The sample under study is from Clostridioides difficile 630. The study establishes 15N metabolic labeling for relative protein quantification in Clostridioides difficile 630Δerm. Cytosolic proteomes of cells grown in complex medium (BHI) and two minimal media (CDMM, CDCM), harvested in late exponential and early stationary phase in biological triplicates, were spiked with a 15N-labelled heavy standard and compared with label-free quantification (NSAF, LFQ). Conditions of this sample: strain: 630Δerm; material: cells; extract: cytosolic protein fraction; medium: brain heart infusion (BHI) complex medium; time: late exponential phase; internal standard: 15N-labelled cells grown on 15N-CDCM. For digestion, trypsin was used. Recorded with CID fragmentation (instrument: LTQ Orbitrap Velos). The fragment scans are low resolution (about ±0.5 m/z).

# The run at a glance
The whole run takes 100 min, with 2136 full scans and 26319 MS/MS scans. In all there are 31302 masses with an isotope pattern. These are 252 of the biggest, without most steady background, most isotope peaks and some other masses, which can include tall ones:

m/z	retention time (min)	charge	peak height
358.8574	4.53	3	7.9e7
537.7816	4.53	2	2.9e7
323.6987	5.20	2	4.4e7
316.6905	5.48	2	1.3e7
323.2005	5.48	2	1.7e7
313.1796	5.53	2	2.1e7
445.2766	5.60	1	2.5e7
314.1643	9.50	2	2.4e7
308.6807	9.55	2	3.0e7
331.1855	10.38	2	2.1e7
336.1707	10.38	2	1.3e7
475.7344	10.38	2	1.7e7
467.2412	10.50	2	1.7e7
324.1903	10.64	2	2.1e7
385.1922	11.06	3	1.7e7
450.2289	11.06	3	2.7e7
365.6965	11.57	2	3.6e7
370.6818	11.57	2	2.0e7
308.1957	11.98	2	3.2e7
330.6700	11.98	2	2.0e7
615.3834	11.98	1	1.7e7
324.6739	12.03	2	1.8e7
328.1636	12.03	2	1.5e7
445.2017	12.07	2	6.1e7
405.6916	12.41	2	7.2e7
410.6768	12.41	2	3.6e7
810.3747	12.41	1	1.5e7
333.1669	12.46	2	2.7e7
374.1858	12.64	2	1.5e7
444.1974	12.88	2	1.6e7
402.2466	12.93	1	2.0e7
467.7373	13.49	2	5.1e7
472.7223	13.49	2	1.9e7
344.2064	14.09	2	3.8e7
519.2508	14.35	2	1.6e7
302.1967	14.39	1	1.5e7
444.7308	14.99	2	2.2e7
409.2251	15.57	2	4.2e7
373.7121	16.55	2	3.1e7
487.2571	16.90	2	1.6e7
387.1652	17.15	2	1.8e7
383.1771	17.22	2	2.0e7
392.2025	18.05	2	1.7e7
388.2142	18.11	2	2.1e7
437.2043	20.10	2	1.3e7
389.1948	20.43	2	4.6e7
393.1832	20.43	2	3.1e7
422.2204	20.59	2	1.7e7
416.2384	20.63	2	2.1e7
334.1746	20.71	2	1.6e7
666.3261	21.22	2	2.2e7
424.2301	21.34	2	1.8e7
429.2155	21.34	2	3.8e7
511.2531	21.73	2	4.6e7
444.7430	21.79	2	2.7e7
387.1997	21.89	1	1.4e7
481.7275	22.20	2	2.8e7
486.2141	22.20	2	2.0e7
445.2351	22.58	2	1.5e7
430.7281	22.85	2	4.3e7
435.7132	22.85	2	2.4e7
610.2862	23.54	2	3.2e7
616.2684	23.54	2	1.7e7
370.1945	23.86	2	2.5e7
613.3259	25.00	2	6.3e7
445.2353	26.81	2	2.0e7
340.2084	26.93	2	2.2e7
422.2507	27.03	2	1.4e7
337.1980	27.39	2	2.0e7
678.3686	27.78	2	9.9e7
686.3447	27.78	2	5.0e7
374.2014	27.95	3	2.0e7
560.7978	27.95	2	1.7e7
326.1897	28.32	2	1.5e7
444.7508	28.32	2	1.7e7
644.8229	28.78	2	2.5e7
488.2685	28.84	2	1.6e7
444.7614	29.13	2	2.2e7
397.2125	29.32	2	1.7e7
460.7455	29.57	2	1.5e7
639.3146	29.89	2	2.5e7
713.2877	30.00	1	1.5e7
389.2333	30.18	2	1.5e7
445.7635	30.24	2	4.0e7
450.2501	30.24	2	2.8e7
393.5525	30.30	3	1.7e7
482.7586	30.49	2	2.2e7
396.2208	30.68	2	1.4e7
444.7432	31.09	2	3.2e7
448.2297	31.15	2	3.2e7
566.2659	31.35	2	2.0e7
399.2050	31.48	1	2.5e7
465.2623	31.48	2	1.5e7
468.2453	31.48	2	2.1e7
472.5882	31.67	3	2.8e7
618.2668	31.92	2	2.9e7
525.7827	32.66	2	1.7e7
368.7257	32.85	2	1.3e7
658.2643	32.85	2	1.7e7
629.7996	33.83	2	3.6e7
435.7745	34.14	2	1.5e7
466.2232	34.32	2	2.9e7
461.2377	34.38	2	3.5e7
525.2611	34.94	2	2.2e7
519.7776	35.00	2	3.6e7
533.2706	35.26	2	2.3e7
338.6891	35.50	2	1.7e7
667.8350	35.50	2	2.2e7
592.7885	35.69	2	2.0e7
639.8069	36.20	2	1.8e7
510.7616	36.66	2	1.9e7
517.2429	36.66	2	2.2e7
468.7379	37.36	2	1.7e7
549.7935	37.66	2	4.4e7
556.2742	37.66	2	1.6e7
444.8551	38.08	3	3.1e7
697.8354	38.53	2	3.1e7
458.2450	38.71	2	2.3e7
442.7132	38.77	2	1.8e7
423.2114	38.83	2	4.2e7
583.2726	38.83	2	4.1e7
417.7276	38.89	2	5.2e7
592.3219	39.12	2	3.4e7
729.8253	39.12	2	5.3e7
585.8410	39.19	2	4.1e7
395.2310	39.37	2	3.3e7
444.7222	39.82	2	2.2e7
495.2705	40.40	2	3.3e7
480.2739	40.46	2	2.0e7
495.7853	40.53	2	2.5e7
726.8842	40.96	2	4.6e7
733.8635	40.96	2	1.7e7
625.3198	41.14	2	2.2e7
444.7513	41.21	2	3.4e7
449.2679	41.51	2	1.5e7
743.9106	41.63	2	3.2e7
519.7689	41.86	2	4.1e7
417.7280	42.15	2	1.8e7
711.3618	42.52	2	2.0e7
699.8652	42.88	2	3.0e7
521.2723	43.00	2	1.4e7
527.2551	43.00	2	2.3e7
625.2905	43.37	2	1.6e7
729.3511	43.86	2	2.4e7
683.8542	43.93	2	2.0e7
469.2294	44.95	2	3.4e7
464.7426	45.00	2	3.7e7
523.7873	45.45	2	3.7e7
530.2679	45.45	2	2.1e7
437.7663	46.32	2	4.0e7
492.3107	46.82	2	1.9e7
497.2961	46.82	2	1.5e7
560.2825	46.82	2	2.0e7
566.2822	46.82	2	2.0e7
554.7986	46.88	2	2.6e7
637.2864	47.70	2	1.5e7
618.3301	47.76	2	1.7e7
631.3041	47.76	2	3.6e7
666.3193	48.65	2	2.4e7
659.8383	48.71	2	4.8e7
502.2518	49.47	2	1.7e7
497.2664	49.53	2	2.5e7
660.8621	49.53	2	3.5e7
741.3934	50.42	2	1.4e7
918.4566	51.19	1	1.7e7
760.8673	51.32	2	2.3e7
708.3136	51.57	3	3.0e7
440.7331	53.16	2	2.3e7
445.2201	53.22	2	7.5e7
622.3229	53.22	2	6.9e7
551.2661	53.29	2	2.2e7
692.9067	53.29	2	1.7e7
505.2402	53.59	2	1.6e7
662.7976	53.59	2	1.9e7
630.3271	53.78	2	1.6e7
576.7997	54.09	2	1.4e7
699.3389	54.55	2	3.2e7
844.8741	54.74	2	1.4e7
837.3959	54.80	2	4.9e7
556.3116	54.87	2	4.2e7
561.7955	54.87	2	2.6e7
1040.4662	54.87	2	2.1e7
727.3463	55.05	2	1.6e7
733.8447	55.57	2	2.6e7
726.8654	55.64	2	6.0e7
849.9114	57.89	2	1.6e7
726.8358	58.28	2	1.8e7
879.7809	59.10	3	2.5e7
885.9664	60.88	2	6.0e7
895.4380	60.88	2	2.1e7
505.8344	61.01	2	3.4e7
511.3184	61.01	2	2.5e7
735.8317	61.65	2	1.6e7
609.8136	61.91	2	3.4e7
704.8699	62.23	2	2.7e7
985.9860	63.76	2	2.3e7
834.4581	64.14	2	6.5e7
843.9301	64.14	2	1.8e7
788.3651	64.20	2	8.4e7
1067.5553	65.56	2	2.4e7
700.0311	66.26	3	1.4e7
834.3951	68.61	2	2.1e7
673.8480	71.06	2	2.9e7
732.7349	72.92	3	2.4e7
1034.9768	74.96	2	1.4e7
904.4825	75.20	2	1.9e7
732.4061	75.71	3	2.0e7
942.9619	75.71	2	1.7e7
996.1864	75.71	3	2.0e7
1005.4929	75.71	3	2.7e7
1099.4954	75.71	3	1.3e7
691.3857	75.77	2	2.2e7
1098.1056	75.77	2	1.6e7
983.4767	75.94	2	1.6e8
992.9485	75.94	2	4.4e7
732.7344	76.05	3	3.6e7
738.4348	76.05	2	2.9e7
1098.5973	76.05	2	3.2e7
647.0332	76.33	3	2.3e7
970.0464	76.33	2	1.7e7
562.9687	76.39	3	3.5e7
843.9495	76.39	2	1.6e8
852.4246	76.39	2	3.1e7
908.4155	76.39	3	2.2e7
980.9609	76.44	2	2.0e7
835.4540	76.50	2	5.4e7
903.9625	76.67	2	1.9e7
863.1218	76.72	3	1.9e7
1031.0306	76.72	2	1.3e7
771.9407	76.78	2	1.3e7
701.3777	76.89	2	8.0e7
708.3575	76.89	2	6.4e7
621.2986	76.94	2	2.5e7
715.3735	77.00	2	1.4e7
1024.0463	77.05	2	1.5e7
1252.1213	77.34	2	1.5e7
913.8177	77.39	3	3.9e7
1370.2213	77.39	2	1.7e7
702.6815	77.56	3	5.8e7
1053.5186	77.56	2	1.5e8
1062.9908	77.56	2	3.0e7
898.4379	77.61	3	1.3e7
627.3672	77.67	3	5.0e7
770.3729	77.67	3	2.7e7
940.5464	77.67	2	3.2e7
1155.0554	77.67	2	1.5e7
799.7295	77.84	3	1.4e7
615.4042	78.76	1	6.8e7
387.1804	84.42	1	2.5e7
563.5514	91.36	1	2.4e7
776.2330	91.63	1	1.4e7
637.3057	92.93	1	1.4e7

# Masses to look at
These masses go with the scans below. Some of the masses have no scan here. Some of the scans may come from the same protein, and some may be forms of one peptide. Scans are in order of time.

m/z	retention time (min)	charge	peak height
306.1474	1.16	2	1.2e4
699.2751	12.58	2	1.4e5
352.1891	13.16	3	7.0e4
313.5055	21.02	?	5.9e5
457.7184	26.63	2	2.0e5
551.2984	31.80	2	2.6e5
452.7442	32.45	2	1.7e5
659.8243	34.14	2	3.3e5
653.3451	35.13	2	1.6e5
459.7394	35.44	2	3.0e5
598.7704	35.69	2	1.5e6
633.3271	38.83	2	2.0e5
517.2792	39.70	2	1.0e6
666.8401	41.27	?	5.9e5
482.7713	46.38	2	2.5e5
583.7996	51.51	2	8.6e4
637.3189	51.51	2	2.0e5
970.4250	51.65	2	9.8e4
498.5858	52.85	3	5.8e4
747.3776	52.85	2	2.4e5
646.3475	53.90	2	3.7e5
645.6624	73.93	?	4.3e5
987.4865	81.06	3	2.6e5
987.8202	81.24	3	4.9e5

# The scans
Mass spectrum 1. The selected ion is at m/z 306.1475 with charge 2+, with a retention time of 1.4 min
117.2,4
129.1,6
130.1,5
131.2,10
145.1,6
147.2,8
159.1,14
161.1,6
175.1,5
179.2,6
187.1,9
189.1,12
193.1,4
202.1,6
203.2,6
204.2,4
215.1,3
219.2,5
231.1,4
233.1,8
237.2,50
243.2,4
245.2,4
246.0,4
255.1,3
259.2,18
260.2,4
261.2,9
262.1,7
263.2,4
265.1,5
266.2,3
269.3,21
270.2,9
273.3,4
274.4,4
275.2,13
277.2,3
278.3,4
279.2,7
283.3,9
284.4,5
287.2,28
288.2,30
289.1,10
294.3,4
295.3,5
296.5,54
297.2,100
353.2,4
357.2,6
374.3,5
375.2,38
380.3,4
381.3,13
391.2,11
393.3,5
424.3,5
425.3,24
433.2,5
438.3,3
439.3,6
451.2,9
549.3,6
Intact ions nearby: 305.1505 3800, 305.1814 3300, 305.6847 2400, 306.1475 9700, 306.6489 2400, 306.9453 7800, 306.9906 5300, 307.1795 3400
Assignment: no reliable match

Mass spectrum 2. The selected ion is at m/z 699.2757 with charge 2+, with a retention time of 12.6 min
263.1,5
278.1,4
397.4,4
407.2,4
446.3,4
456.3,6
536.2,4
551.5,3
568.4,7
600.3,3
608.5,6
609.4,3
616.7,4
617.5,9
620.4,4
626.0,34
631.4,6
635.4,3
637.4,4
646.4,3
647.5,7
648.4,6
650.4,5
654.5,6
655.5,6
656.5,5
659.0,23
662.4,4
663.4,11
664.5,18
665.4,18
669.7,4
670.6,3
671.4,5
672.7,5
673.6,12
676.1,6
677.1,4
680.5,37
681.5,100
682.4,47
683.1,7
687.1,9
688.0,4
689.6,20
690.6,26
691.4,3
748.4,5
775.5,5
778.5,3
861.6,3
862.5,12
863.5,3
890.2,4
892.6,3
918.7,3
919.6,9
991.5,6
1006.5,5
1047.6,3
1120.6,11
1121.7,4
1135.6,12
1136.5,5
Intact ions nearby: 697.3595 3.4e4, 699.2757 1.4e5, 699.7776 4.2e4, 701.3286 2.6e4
Assignment: YNEENKNNEDE
Certainty: very high
Close rivals: none close
Protein: Phosphate acyltransferase (plsX, Q18B41)
What each peak is: 263.1 y2; 620.4 y5; 748.4 y6; 862.5 y7; 991.5 y8; 1120.6 y9; 278.1 b2; 407.2 b3; 536.2 b4; 650.4 b5; 778.5 b6; 892.6 b7; 1006.5 b8; 1135.6 b9; 626.0 b10++; 690.6 prec-H2O++; 863.5 y7 isotope; 1121.7 y9 isotope; 1136.5 b9 isotope

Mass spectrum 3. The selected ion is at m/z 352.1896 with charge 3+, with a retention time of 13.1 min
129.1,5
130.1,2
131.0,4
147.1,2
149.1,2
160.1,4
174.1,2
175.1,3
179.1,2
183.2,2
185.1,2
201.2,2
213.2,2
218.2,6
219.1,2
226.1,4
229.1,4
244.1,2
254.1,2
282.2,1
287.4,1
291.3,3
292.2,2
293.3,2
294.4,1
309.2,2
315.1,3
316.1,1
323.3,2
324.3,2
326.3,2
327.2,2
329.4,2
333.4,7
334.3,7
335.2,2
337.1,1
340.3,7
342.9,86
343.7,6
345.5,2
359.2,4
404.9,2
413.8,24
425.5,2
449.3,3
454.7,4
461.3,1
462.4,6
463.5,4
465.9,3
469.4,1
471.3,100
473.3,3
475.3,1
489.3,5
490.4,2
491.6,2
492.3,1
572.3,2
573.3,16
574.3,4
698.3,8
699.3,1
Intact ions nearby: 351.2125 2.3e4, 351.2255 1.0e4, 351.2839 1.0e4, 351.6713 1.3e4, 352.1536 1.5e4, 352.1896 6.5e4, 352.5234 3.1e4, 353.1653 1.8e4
Assignment: IDKPGANPDK
Certainty: very high
Close rivals: none close
Protein: Translation initiation factor IF-2 (infB, Q18BH4)
What each peak is: 147.1 y1; 359.2 y3; 473.3 y4; 698.3 y7; 413.8 y8++; 471.3 y9++; 229.1 b2; 129.1 y1-H2O; 699.3 y7 isotope

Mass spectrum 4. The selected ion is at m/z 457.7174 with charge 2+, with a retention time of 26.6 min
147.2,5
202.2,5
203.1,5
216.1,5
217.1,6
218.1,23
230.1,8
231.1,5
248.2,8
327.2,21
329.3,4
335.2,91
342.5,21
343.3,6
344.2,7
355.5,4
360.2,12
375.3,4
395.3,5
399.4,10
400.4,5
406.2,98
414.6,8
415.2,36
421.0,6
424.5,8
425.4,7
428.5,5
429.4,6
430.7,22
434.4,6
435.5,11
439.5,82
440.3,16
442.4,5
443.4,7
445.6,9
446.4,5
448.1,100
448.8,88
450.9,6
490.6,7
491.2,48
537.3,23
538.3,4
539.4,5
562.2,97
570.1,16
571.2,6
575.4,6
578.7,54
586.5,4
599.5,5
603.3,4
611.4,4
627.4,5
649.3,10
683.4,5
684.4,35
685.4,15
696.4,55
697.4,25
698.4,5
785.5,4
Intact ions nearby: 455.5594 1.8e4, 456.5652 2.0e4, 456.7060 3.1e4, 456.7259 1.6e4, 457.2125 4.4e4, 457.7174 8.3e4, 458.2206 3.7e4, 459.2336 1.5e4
Assignment: ETFMASTK
Certainty: very high
Close rivals: none close
Protein: Phosphate acyltransferase (plsX, Q18B41)
What each peak is: 147.2 y1; 248.2 y2; 335.2 y3; 406.2 y4; 537.3 y5; 684.4 y6; 785.5 y7; 230.1 y2-H2O; 360.2 b3-H2O; 491.2 b4-H2O; 562.2 b5-H2O; 649.3 b6-H2O; 448.8 prec-H2O++; 538.3 y5 isotope; 685.4 y6 isotope

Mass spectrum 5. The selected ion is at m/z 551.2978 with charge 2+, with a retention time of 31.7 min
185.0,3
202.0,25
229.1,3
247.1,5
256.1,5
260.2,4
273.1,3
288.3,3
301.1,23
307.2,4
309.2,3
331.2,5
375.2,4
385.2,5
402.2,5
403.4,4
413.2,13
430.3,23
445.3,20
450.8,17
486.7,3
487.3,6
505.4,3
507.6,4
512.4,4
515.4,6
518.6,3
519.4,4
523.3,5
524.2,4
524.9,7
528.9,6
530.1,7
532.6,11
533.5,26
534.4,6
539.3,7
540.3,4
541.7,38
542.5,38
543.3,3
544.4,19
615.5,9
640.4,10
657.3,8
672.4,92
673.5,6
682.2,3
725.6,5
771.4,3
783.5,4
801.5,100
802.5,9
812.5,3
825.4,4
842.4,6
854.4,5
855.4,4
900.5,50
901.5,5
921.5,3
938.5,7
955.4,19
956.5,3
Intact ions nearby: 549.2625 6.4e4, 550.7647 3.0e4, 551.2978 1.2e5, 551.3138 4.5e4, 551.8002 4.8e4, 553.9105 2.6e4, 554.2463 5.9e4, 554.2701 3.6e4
Assignment: SNVEGAVNAIK
Certainty: very high
Close rivals: none close
Protein: Phosphate acyltransferase (plsX, Q18B41)
What each peak is: 260.2 y2; 331.2 y3; 445.3 y4; 544.4 y5; 615.5 y6; 672.4 y7; 801.5 y8; 900.5 y9; 450.8 y9++; 202.0 b2; 301.1 b3; 430.3 b4; 487.3 b5; 657.3 b7; 771.4 b8; 842.4 b9; 955.4 b10; 783.5 y8-H2O; 185.0 b2-NH3; 413.2 b4-NH3; 640.4 b7-NH3; 825.4 b9-NH3; 938.5 b10-NH3; 402.2 a4; 542.5 prec-H2O++; 673.5 y7 isotope; 802.5 y8 isotope; 901.5 y9 isotope; 956.5 b10 isotope

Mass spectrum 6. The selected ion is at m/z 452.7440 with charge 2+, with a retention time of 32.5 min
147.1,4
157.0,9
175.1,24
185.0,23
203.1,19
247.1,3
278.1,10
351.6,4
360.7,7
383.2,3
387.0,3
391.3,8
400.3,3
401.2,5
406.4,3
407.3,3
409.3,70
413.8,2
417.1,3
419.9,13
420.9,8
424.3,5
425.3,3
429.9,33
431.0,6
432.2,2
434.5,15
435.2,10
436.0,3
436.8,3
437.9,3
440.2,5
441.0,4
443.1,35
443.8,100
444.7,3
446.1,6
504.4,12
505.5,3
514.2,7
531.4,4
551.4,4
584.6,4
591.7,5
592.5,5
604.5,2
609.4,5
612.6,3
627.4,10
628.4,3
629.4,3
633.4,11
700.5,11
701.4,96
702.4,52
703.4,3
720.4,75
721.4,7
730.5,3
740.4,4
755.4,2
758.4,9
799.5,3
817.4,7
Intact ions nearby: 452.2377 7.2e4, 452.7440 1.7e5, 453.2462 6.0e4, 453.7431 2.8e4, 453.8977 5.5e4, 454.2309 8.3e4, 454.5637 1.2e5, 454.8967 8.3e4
Assignment: SPSEIIMK
Certainty: very high
Close rivals: none close
Protein: Translation initiation factor IF-2 (infB, Q18BH4)
What each peak is: 147.1 y1; 278.1 y2; 391.3 y3; 504.4 y4; 633.4 y5; 720.4 y6; 817.4 y7; 409.3 y7++; 185.0 b2; 401.2 b4; 514.2 b5; 627.4 b6; 758.4 b7; 799.5 y7-H2O; 383.2 b4-H2O; 609.4 b6-H2O; 740.4 b7-H2O; 157.0 a2; 443.8 prec-H2O++; 505.5 y4 isotope; 628.4 b6 isotope; 721.4 y6 isotope

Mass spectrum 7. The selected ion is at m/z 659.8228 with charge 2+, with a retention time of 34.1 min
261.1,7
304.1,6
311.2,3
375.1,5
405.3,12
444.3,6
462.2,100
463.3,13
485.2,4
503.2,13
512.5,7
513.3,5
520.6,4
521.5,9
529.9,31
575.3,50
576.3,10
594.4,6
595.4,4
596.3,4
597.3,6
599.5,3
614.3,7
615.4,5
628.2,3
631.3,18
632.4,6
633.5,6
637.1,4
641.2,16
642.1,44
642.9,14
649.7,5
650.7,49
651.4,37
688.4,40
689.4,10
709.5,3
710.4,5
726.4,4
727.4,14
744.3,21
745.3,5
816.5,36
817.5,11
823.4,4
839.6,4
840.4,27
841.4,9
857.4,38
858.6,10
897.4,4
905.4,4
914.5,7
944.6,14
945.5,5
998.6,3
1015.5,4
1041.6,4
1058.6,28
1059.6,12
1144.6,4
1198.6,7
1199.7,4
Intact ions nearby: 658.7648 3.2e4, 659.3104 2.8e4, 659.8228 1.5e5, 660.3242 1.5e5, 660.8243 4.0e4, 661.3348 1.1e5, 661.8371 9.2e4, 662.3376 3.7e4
Assignment: MENQQLLGTER
Certainty: very high
Close rivals: none close
Protein: Multidrug export protein MepA (CD630_15410, Q18C61)
What each peak is: 304.1 y2; 405.3 y3; 462.2 y4; 575.3 y5; 688.4 y6; 816.5 y7; 944.6 y8; 1058.6 y9; 529.9 y9++; 594.4 y10++; 261.1 b2; 375.1 b3; 503.2 b4; 631.3 b5; 744.3 b6; 857.4 b7; 914.5 b8; 1015.5 b9; 1144.6 b10; 444.3 y4-H2O; 1041.6 y9-NH3; 485.2 b4-H2O; 614.3 b5-NH3; 726.4 b6-H2O; 727.4 b6-NH3; 839.6 b7-H2O; 840.4 b7-NH3; 897.4 b8-NH3; 998.6 b9-NH3; 650.7 prec-H2O++; 463.3 y4 isotope; 576.3 y5 isotope; 632.4 b5 isotope; 689.4 y6 isotope; 745.3 b6 isotope; 817.5 y7 isotope; 841.4 b7-NH3 isotope; 858.6 b7 isotope; 945.5 y8 isotope; 1059.6 y9 isotope

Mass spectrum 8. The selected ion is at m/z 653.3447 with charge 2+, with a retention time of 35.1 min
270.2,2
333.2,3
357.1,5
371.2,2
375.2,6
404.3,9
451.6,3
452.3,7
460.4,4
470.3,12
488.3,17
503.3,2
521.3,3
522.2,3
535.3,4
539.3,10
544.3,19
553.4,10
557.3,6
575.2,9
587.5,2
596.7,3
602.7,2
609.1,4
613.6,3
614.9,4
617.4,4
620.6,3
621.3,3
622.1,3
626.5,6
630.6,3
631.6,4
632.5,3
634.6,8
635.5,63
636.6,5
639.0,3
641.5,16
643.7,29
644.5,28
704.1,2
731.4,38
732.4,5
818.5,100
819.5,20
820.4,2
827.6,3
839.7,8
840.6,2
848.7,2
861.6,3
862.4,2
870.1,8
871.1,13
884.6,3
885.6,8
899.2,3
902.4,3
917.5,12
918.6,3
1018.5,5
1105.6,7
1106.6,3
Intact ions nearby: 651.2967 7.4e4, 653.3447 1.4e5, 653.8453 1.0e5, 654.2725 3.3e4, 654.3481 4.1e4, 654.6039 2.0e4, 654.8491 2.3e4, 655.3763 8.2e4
Assignment: ISSTVSPMVATGR
Certainty: very high
Close rivals: none close
Protein: Iron-dependent hydrogenase (CD630_08940, Q18A86)
What each peak is: 333.2 y3; 404.3 y4; 503.3 y5; 731.4 y7; 818.5 y8; 917.5 y9; 1018.5 y10; 1105.6 y11; 553.4 y11++; 488.3 b5; 902.4 b9; 617.4 y6-NH3; 544.3 y11-H2O++; 270.2 b3-H2O; 371.2 b4-H2O; 470.3 b5-H2O; 557.3 b6-H2O; 460.4 a5; 732.4 y7 isotope; 819.5 y8 isotope; 918.6 y9 isotope; 1106.6 y11 isotope

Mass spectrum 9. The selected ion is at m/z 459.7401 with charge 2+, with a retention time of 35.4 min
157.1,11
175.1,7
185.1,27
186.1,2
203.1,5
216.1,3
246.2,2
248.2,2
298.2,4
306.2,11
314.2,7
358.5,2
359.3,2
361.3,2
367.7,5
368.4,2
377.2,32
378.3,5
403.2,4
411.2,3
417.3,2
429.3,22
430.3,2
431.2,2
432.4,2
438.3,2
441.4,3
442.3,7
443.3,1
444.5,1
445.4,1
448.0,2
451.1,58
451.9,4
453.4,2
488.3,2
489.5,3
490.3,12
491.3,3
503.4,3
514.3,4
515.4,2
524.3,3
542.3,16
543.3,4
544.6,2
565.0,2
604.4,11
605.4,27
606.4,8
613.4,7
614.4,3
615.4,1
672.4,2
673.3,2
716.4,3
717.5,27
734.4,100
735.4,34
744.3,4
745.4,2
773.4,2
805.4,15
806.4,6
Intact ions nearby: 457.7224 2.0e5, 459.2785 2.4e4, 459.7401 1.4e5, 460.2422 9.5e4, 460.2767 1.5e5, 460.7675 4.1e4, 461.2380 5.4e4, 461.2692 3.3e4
Assignment: LAEDIAMR
Certainty: very high
Close rivals: none close
Protein: Probable endoribonuclease YicC (CD630_25890, Q182S9)
What each peak is: 175.1 y1; 306.2 y2; 377.2 y3; 490.3 y4; 605.4 y5; 734.4 y6; 367.7 y6++; 805.4 y7; 403.2 y7++; 185.1 b2; 314.2 b3; 429.3 b4; 542.3 b5; 613.4 b6; 411.2 b4-H2O; 524.3 b5-H2O; 514.3 a5; 157.1 a2 or y1-H2O; 451.1 prec-H2O++; 378.3 y3 isotope; 430.3 b4 isotope; 491.3 y4 isotope; 543.3 b5 isotope; 606.4 y5 isotope; 614.4 b6 isotope; 735.4 y6 isotope; 806.4 y7 isotope

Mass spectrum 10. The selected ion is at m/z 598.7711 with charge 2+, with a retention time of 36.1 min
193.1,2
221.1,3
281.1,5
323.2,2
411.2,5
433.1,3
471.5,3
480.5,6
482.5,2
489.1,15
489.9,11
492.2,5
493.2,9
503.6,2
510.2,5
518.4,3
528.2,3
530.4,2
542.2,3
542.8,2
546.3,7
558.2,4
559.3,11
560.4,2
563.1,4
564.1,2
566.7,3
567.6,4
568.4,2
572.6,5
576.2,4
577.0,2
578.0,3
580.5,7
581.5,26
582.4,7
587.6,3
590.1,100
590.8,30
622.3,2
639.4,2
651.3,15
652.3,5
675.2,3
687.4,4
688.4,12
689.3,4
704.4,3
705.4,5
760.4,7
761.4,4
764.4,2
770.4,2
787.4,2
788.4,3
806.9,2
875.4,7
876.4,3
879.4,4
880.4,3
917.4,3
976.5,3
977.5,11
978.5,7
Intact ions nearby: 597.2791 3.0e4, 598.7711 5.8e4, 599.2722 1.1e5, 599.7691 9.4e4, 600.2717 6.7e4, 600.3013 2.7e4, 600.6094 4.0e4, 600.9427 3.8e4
Assignment: SMVDIGTGM[Oxidation]NR
Certainty: very high
Close rivals: none close
Protein: Pyrimidine-nucleoside phosphorylase (pdp, Q18B84)
What each peak is: 493.2 y4; 651.3 y6; 764.4 y7; 879.4 y8; 489.9 y9++; 546.3 b5; 704.4 b7; 528.2 b5-H2O; 590.1 prec-H2O++; 652.3 y6 isotope

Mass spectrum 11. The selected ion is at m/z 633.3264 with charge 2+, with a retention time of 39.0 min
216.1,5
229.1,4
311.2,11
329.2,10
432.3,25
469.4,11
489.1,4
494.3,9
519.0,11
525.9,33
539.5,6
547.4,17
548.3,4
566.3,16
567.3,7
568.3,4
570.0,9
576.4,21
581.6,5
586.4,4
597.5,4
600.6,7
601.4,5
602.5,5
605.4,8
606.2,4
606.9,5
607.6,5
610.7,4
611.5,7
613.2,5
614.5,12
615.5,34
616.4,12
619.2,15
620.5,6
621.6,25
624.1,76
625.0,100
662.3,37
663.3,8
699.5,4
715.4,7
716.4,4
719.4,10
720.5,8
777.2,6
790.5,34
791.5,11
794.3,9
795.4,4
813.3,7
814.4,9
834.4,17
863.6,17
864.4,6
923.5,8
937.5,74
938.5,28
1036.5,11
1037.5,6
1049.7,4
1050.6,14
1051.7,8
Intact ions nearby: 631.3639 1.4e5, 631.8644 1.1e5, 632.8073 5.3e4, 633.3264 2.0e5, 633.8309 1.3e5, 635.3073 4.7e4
Assignment: NTIFKDDSIGR
Certainty: very high
Close rivals: none close
Protein: Probable endoribonuclease YicC (CD630_25890, Q182S9)
What each peak is: 432.3 y4; 547.4 y5; 662.3 y6; 790.5 y7; 937.5 y8; 469.4 y8++; 1050.6 y9; 525.9 y9++; 216.1 b2; 329.2 b3; 719.4 b6; 834.4 b7; 311.2 b3-H2O; 586.4 b5-H2O; 576.4 y10++ or a5; 624.1 prec-H2O++; 548.3 y5 isotope; 663.3 y6 isotope; 791.5 y7 isotope; 938.5 y8 isotope; 1051.7 y9 isotope

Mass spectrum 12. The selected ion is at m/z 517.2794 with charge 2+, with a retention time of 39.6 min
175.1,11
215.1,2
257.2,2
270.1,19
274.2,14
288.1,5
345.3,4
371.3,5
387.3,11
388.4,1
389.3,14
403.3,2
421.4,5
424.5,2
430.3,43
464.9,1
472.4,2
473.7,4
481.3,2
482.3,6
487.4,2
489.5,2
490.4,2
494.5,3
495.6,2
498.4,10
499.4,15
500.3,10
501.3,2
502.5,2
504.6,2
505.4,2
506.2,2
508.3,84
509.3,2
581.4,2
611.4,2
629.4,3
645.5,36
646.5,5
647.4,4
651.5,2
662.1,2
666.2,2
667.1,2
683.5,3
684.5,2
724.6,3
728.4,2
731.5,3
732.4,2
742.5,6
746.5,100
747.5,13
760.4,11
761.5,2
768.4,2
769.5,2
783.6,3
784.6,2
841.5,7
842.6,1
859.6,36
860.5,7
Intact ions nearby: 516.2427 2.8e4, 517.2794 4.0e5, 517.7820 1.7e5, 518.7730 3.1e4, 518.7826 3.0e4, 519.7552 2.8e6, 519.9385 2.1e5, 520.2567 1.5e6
Assignment: SSITEEIVR
Certainty: very high
Close rivals: none close
Protein: Probable endoribonuclease YicC (CD630_25890, Q182S9)
What each peak is: 274.2 y2; 387.3 y3; 645.5 y5; 746.5 y6; 859.6 y7; 430.3 y7++; 288.1 b3; 389.3 b4; 760.4 b7; 498.4 y4-H2O; 499.4 y4-NH3; 270.1 b3-H2O; 371.3 b4-H2O; 629.4 b6-H2O; 742.5 b7-H2O; 175.1 b2 or y1; 508.3 prec-H2O++; 388.4 y3 isotope; 646.5 y5 isotope; 747.5 y6 isotope; 761.5 b7 isotope; 860.5 y7 isotope

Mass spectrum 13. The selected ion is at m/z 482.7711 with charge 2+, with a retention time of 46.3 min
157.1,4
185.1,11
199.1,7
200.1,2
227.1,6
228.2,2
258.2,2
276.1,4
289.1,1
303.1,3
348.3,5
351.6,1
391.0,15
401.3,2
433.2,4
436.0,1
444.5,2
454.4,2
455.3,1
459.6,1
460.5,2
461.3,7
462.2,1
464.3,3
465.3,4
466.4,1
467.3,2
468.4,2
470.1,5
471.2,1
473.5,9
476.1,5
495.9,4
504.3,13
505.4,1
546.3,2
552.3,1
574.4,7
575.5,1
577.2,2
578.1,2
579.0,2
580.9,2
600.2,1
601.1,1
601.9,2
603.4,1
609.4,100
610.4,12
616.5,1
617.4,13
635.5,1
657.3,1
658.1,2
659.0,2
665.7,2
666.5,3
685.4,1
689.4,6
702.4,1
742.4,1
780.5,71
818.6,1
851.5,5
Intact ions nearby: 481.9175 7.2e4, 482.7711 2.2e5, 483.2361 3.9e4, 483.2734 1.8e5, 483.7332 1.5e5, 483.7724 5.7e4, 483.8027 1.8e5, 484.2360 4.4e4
Assignment: IAYILDEK
Certainty: moderate
Close rivals: IAYLIEDK, very low
Another sequence also explains some of the peaks.
Protein: Cell wall-binding repeat-containing protein (KRQ00_003995, A0A9P4DBD0), if the peptide is right
What each peak is, assuming the first: 276.1 y2; 504.3 y4; 617.4 y5; 780.5 y6; 391.0 y6++; 851.5 y7; 185.1 b2; 348.3 b3; 461.3 b4; 574.4 b5; 689.4 b6; 157.1 a2; 433.2 a4; 473.5 prec-H2O++; 462.2 b4 isotope; 505.4 y4 isotope; 575.5 b5 isotope

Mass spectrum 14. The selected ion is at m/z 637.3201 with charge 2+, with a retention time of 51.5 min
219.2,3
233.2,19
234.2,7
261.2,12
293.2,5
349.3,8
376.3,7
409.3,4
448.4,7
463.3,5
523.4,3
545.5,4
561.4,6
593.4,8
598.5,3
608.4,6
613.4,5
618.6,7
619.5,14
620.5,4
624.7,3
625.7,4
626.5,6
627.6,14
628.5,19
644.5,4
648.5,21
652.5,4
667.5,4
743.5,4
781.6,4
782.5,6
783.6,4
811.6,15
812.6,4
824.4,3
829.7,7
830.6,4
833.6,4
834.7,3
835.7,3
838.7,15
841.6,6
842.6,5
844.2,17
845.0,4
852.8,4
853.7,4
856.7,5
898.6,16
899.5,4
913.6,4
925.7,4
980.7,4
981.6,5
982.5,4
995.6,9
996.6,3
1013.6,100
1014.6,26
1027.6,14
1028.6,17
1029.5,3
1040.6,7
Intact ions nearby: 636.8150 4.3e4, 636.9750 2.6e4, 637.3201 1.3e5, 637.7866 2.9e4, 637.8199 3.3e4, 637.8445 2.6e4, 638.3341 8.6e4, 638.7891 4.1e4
Assignment: FIDSYSIVDSK
Certainty: very high
Close rivals: none close
Protein: Pyrimidine-nucleoside phosphorylase (pdp, Q18B84)
What each peak is: 234.2 y2; 349.3 y3; 448.4 y4; 561.4 y5; 648.5 y6; 811.6 y7; 898.6 y8; 1013.6 y9; 261.2 b2; 376.3 b3; 463.3 b4; 626.5 b5; 925.7 b8; 1040.6 b9; 995.6 y9-H2O; 608.4 b5-H2O; 233.2 a2; 628.5 prec-H2O++; 812.6 y7 isotope; 899.5 y8 isotope; 1014.6 y9 isotope

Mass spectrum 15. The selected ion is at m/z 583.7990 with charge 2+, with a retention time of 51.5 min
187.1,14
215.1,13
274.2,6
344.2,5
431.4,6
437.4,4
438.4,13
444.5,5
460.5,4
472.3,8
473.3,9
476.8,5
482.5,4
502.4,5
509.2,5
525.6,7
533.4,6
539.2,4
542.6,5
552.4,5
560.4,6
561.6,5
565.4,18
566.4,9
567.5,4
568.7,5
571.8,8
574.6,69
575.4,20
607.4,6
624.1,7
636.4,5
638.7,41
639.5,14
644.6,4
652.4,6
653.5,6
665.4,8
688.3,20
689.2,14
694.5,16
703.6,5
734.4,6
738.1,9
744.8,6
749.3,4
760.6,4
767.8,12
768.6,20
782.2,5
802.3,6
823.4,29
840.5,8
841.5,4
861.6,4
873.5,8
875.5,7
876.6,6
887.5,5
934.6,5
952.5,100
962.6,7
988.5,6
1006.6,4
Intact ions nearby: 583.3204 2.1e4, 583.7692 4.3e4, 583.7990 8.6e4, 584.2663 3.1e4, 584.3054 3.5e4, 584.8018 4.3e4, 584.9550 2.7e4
Assignment: TLEESFELAK
Certainty: very high
Close rivals: none close
Protein: Pyrimidine-nucleoside phosphorylase (pdp, Q18B84)
What each peak is: 460.5 y4; 607.4 y5; 694.5 y6; 823.4 y7; 952.5 y8; 476.8 y8++; 215.1 b2; 344.2 b3; 473.3 b4; 560.4 b5; 934.6 y8-H2O; 187.1 a2; 574.6 prec-H2O++

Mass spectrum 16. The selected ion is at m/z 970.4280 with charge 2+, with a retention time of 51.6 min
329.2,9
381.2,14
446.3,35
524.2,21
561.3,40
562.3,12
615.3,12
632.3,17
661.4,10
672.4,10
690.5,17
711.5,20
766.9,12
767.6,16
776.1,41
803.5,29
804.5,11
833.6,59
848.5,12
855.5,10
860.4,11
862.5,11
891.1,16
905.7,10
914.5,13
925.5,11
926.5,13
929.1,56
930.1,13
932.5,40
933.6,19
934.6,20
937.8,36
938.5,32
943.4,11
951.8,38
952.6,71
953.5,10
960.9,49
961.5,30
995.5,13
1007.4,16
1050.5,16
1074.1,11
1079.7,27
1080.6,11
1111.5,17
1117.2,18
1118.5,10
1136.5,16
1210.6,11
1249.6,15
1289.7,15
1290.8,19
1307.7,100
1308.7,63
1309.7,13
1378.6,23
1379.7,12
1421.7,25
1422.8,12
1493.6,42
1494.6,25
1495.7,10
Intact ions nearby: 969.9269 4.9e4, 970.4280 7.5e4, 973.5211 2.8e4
Assignment: not identified

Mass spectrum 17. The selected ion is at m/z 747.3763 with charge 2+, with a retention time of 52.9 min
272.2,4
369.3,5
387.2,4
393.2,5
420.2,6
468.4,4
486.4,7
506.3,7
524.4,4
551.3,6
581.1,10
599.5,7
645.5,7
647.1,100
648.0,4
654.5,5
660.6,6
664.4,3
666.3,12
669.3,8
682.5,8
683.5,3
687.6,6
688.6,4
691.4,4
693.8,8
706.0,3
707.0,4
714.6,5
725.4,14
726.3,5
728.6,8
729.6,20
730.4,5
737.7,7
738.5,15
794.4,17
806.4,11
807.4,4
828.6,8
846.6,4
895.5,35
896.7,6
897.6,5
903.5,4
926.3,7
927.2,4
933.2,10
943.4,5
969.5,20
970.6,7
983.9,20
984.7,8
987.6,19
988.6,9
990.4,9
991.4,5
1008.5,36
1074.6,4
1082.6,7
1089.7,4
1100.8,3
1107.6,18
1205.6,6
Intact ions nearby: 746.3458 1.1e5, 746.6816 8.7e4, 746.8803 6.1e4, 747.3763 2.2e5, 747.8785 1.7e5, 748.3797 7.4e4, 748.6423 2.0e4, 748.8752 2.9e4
Assignment: VSSIVLTQDMMNR
Certainty: very high
Close rivals: none close
Protein: RNA-binding protein (nrnA, A0AB74R0U0)
What each peak is: 420.2 y3; 551.3 y4; 666.3 y5; 794.4 y6; 895.5 y7; 1008.5 y8; 1107.6 y9; 654.5 y11++; 387.2 b4; 486.4 b5; 599.5 b6; 828.6 b8; 1074.6 b10; 1205.6 b11; 272.2 y2-NH3; 1089.7 y9-H2O; 369.3 b4-H2O; 468.4 b5-H2O; 682.5 b7-H2O; 738.5 prec-H2O++; 683.5 b7-H2O isotope

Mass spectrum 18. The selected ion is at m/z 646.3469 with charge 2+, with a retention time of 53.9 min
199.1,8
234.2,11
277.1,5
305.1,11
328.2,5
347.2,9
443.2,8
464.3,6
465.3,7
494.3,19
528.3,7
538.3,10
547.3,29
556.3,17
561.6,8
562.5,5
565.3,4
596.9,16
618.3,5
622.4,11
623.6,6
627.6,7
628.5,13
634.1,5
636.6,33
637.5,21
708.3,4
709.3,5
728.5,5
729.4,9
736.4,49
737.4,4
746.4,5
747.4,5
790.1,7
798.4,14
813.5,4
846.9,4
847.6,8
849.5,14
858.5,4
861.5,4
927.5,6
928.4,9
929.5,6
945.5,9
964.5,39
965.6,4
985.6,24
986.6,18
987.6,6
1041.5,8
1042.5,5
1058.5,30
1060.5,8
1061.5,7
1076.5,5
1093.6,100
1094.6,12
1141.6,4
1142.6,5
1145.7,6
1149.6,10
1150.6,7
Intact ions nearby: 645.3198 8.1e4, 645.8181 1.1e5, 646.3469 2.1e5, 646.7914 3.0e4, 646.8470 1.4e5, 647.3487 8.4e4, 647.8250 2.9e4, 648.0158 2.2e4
Assignment: VVEDINQFISK
Certainty: very high
Close rivals: none close
Protein: Phosphate acyltransferase (plsX, Q18B41)
What each peak is: 234.2 y2; 347.2 y3; 494.3 y4; 622.4 y5; 736.4 y6; 849.5 y7; 964.5 y8; 1093.6 y9; 547.3 y9++; 596.9 y10++; 199.1 b2; 328.2 b3; 443.2 b4; 556.3 b5; 798.4 b7; 945.5 b8; 1058.5 b9; 1145.7 b10; 1076.5 y9-NH3; 538.3 b5-H2O; 927.5 b8-H2O; 928.4 b8-NH3; 1041.5 b9-NH3; 528.3 a5; 737.4 y6 isotope; 929.5 b8-NH3 isotope; 965.6 y8 isotope; 1042.5 b9-NH3 isotope; 1094.6 y9 isotope

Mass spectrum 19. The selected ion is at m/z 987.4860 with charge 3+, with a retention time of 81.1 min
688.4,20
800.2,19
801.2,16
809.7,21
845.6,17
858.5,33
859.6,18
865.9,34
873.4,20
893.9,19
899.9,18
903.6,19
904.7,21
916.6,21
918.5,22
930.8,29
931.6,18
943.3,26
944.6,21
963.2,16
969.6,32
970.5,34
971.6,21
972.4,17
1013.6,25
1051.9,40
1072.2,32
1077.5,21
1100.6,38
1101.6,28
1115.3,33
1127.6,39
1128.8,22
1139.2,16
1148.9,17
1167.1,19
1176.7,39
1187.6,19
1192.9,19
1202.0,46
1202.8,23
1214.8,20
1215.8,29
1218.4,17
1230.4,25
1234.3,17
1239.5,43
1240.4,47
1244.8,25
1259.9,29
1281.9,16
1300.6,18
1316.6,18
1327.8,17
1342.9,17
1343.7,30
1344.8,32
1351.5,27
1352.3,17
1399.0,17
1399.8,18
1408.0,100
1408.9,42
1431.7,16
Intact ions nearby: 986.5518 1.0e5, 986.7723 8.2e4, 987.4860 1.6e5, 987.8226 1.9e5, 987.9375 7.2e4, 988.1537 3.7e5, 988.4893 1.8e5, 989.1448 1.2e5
Assignment: IEEKEEDEDLLWSMLNQAVEDALIK
Certainty: very high
Close rivals: none close
Protein: Probable endoribonuclease YicC (CD630_25890, Q182S9)
What each peak is: 688.4 y6; 858.5 y8; 1100.6 y10; 1344.8 y12; 1431.7 y13; 809.7 y14++; 873.4 b7; 1343.7 b11; 1051.9 b17++; 1202.0 b20++; 1408.0 b24++; 859.6 y8 isotope; 1101.6 y10 isotope

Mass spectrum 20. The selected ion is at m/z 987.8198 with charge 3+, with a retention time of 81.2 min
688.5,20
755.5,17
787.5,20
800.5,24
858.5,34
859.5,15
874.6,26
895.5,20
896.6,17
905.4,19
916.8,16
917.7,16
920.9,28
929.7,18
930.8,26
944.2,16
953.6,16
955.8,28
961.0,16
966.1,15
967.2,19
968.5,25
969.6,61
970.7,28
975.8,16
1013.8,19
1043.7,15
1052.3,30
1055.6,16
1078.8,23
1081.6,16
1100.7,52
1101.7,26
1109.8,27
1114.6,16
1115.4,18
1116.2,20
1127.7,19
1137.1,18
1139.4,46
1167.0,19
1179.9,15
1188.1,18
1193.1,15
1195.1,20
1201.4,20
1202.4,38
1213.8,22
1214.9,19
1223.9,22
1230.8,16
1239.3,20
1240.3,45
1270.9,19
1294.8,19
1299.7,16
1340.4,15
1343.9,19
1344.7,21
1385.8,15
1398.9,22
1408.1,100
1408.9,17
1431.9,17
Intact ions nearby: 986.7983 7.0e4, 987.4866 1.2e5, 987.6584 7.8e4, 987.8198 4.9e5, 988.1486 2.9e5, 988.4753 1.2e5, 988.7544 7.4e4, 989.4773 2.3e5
Assignment: IEEKEEDEDLLWSMLNQAVEDALIK with an M+1 precursor
Certainty: very high
Close rivals: none close
Protein: Probable endoribonuclease YicC (CD630_25890, Q182S9)
What each peak is: 688.5 y6; 787.5 y7; 858.5 y8; 1100.7 y10; 1213.8 y11; 1344.7 y12; 1431.9 y13; 1167.0 y20++; 874.6 b14++; 1052.3 b17++; 1137.1 b19++; 1294.8 b22++; 1408.1 b24++; 969.6 y9-NH3; 859.5 y8 isotope; 970.7 y9-NH3 isotope; 1101.7 y10 isotope; 1214.9 y11 isotope

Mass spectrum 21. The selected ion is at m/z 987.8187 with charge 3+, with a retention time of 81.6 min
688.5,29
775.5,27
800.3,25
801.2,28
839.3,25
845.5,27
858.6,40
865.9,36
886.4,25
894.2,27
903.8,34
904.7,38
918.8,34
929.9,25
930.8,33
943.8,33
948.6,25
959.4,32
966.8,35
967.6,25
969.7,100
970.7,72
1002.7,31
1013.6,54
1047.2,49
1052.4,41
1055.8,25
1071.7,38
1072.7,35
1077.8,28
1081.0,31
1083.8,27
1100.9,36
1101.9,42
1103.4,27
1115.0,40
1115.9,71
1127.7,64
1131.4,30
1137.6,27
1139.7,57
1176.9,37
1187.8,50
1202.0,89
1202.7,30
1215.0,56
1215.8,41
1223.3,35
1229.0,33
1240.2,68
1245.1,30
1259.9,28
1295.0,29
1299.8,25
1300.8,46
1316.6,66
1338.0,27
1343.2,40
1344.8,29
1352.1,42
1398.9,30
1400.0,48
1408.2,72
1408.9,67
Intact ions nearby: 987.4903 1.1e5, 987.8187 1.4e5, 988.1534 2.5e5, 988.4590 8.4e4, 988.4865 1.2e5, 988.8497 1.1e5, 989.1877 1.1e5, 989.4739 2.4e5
Assignment: IEEKEEDEDLLWSMLN[Deamidated]QAVEDALIK
Certainty: low
Close rivals: IEEKEEDEDLLWSMLNQ[Deamidated]AVEDALIK, very low; IEEKEEDEDLLWSMLNQAVEDALIK with an M+1 precursor, very low
Protein: Probable endoribonuclease YicC (CD630_25890, Q182S9), if the peptide is right
What each peak is, assuming the first: 688.5 y6; 858.6 y8; 1101.9 y10; 1215.0 y11; 1002.7 b8; 1137.6 b19++; 1259.9 b21++; 1352.1 b23++; 1083.8 y10-H2O; 800.3 b13-H2O++; 845.5 a7; 1215.8 y11 isotope

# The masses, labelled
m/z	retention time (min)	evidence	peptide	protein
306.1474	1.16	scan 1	unassigned	-
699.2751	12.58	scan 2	YNEENKNNEDE	plsX
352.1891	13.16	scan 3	IDKPGANPDK	infB
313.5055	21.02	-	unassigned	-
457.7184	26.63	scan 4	ETFMASTK	plsX
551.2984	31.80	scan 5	SNVEGAVNAIK	plsX
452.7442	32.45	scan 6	SPSEIIMK	infB
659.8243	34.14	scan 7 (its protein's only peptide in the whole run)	MENQQLLGTER	Multidrug export protein MepA (Q18C61) (rests on one peptide)
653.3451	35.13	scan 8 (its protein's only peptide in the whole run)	ISSTVSPMVATGR	Iron-dependent hydrogenase (Q18A86) (rests on one peptide)
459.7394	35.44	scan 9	LAEDIAMR	CD630_25890
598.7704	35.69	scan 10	SMVDIGTGM[Oxidation]NR	pdp
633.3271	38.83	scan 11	NTIFKDDSIGR	CD630_25890
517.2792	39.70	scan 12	SSITEEIVR	CD630_25890
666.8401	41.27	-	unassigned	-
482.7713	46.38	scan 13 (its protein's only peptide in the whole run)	IAYILDEK (uncertain)	Cell wall-binding repeat-containing protein (A0A9P4DBD0), if the peptide is right (rests on one peptide)
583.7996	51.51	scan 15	TLEESFELAK	pdp
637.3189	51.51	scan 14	FIDSYSIVDSK	pdp
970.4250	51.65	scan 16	unassigned	-
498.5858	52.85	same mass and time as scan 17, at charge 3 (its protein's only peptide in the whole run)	VSSIVLTQDMMNR	nrnA (rests on one peptide)
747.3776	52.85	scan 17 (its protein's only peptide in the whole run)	VSSIVLTQDMMNR	nrnA (rests on one peptide)
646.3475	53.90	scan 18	VVEDINQFISK	plsX
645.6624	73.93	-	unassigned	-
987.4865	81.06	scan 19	IEEKEEDEDLLWSMLNQAVEDALIK	CD630_25890
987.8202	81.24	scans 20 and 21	IEEKEEDEDLLWSMLNQAVEDALIK with an M+1 precursor	CD630_25890

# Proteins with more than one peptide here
- Scans 2, 4, 5 and 18: 4 peptides of Phosphate acyltransferase (plsX, Q18B41). These scans cover residues 16-26, 249-256 and 319-340 of its 340 residues.
- Scans 3 and 6: 2 peptides of Translation initiation factor IF-2 (infB, Q18BH4). These scans cover residues 80-87 and 257-266 of its 646 residues.
- Scans 9, 11, 12, 19 and 20: 4 peptides of Probable endoribonuclease YicC (CD630_25890, Q182S9). These scans cover residues 119-143, 155-162, 218-226 and 236-246 of its 293 residues. Scan 21 may belong here too.
- Scans 10, 14 and 15: 3 peptides of Pyrimidine-nucleoside phosphorylase (pdp, Q18B84). These scans cover residues 215-235 and 417-427 of its 446 residues.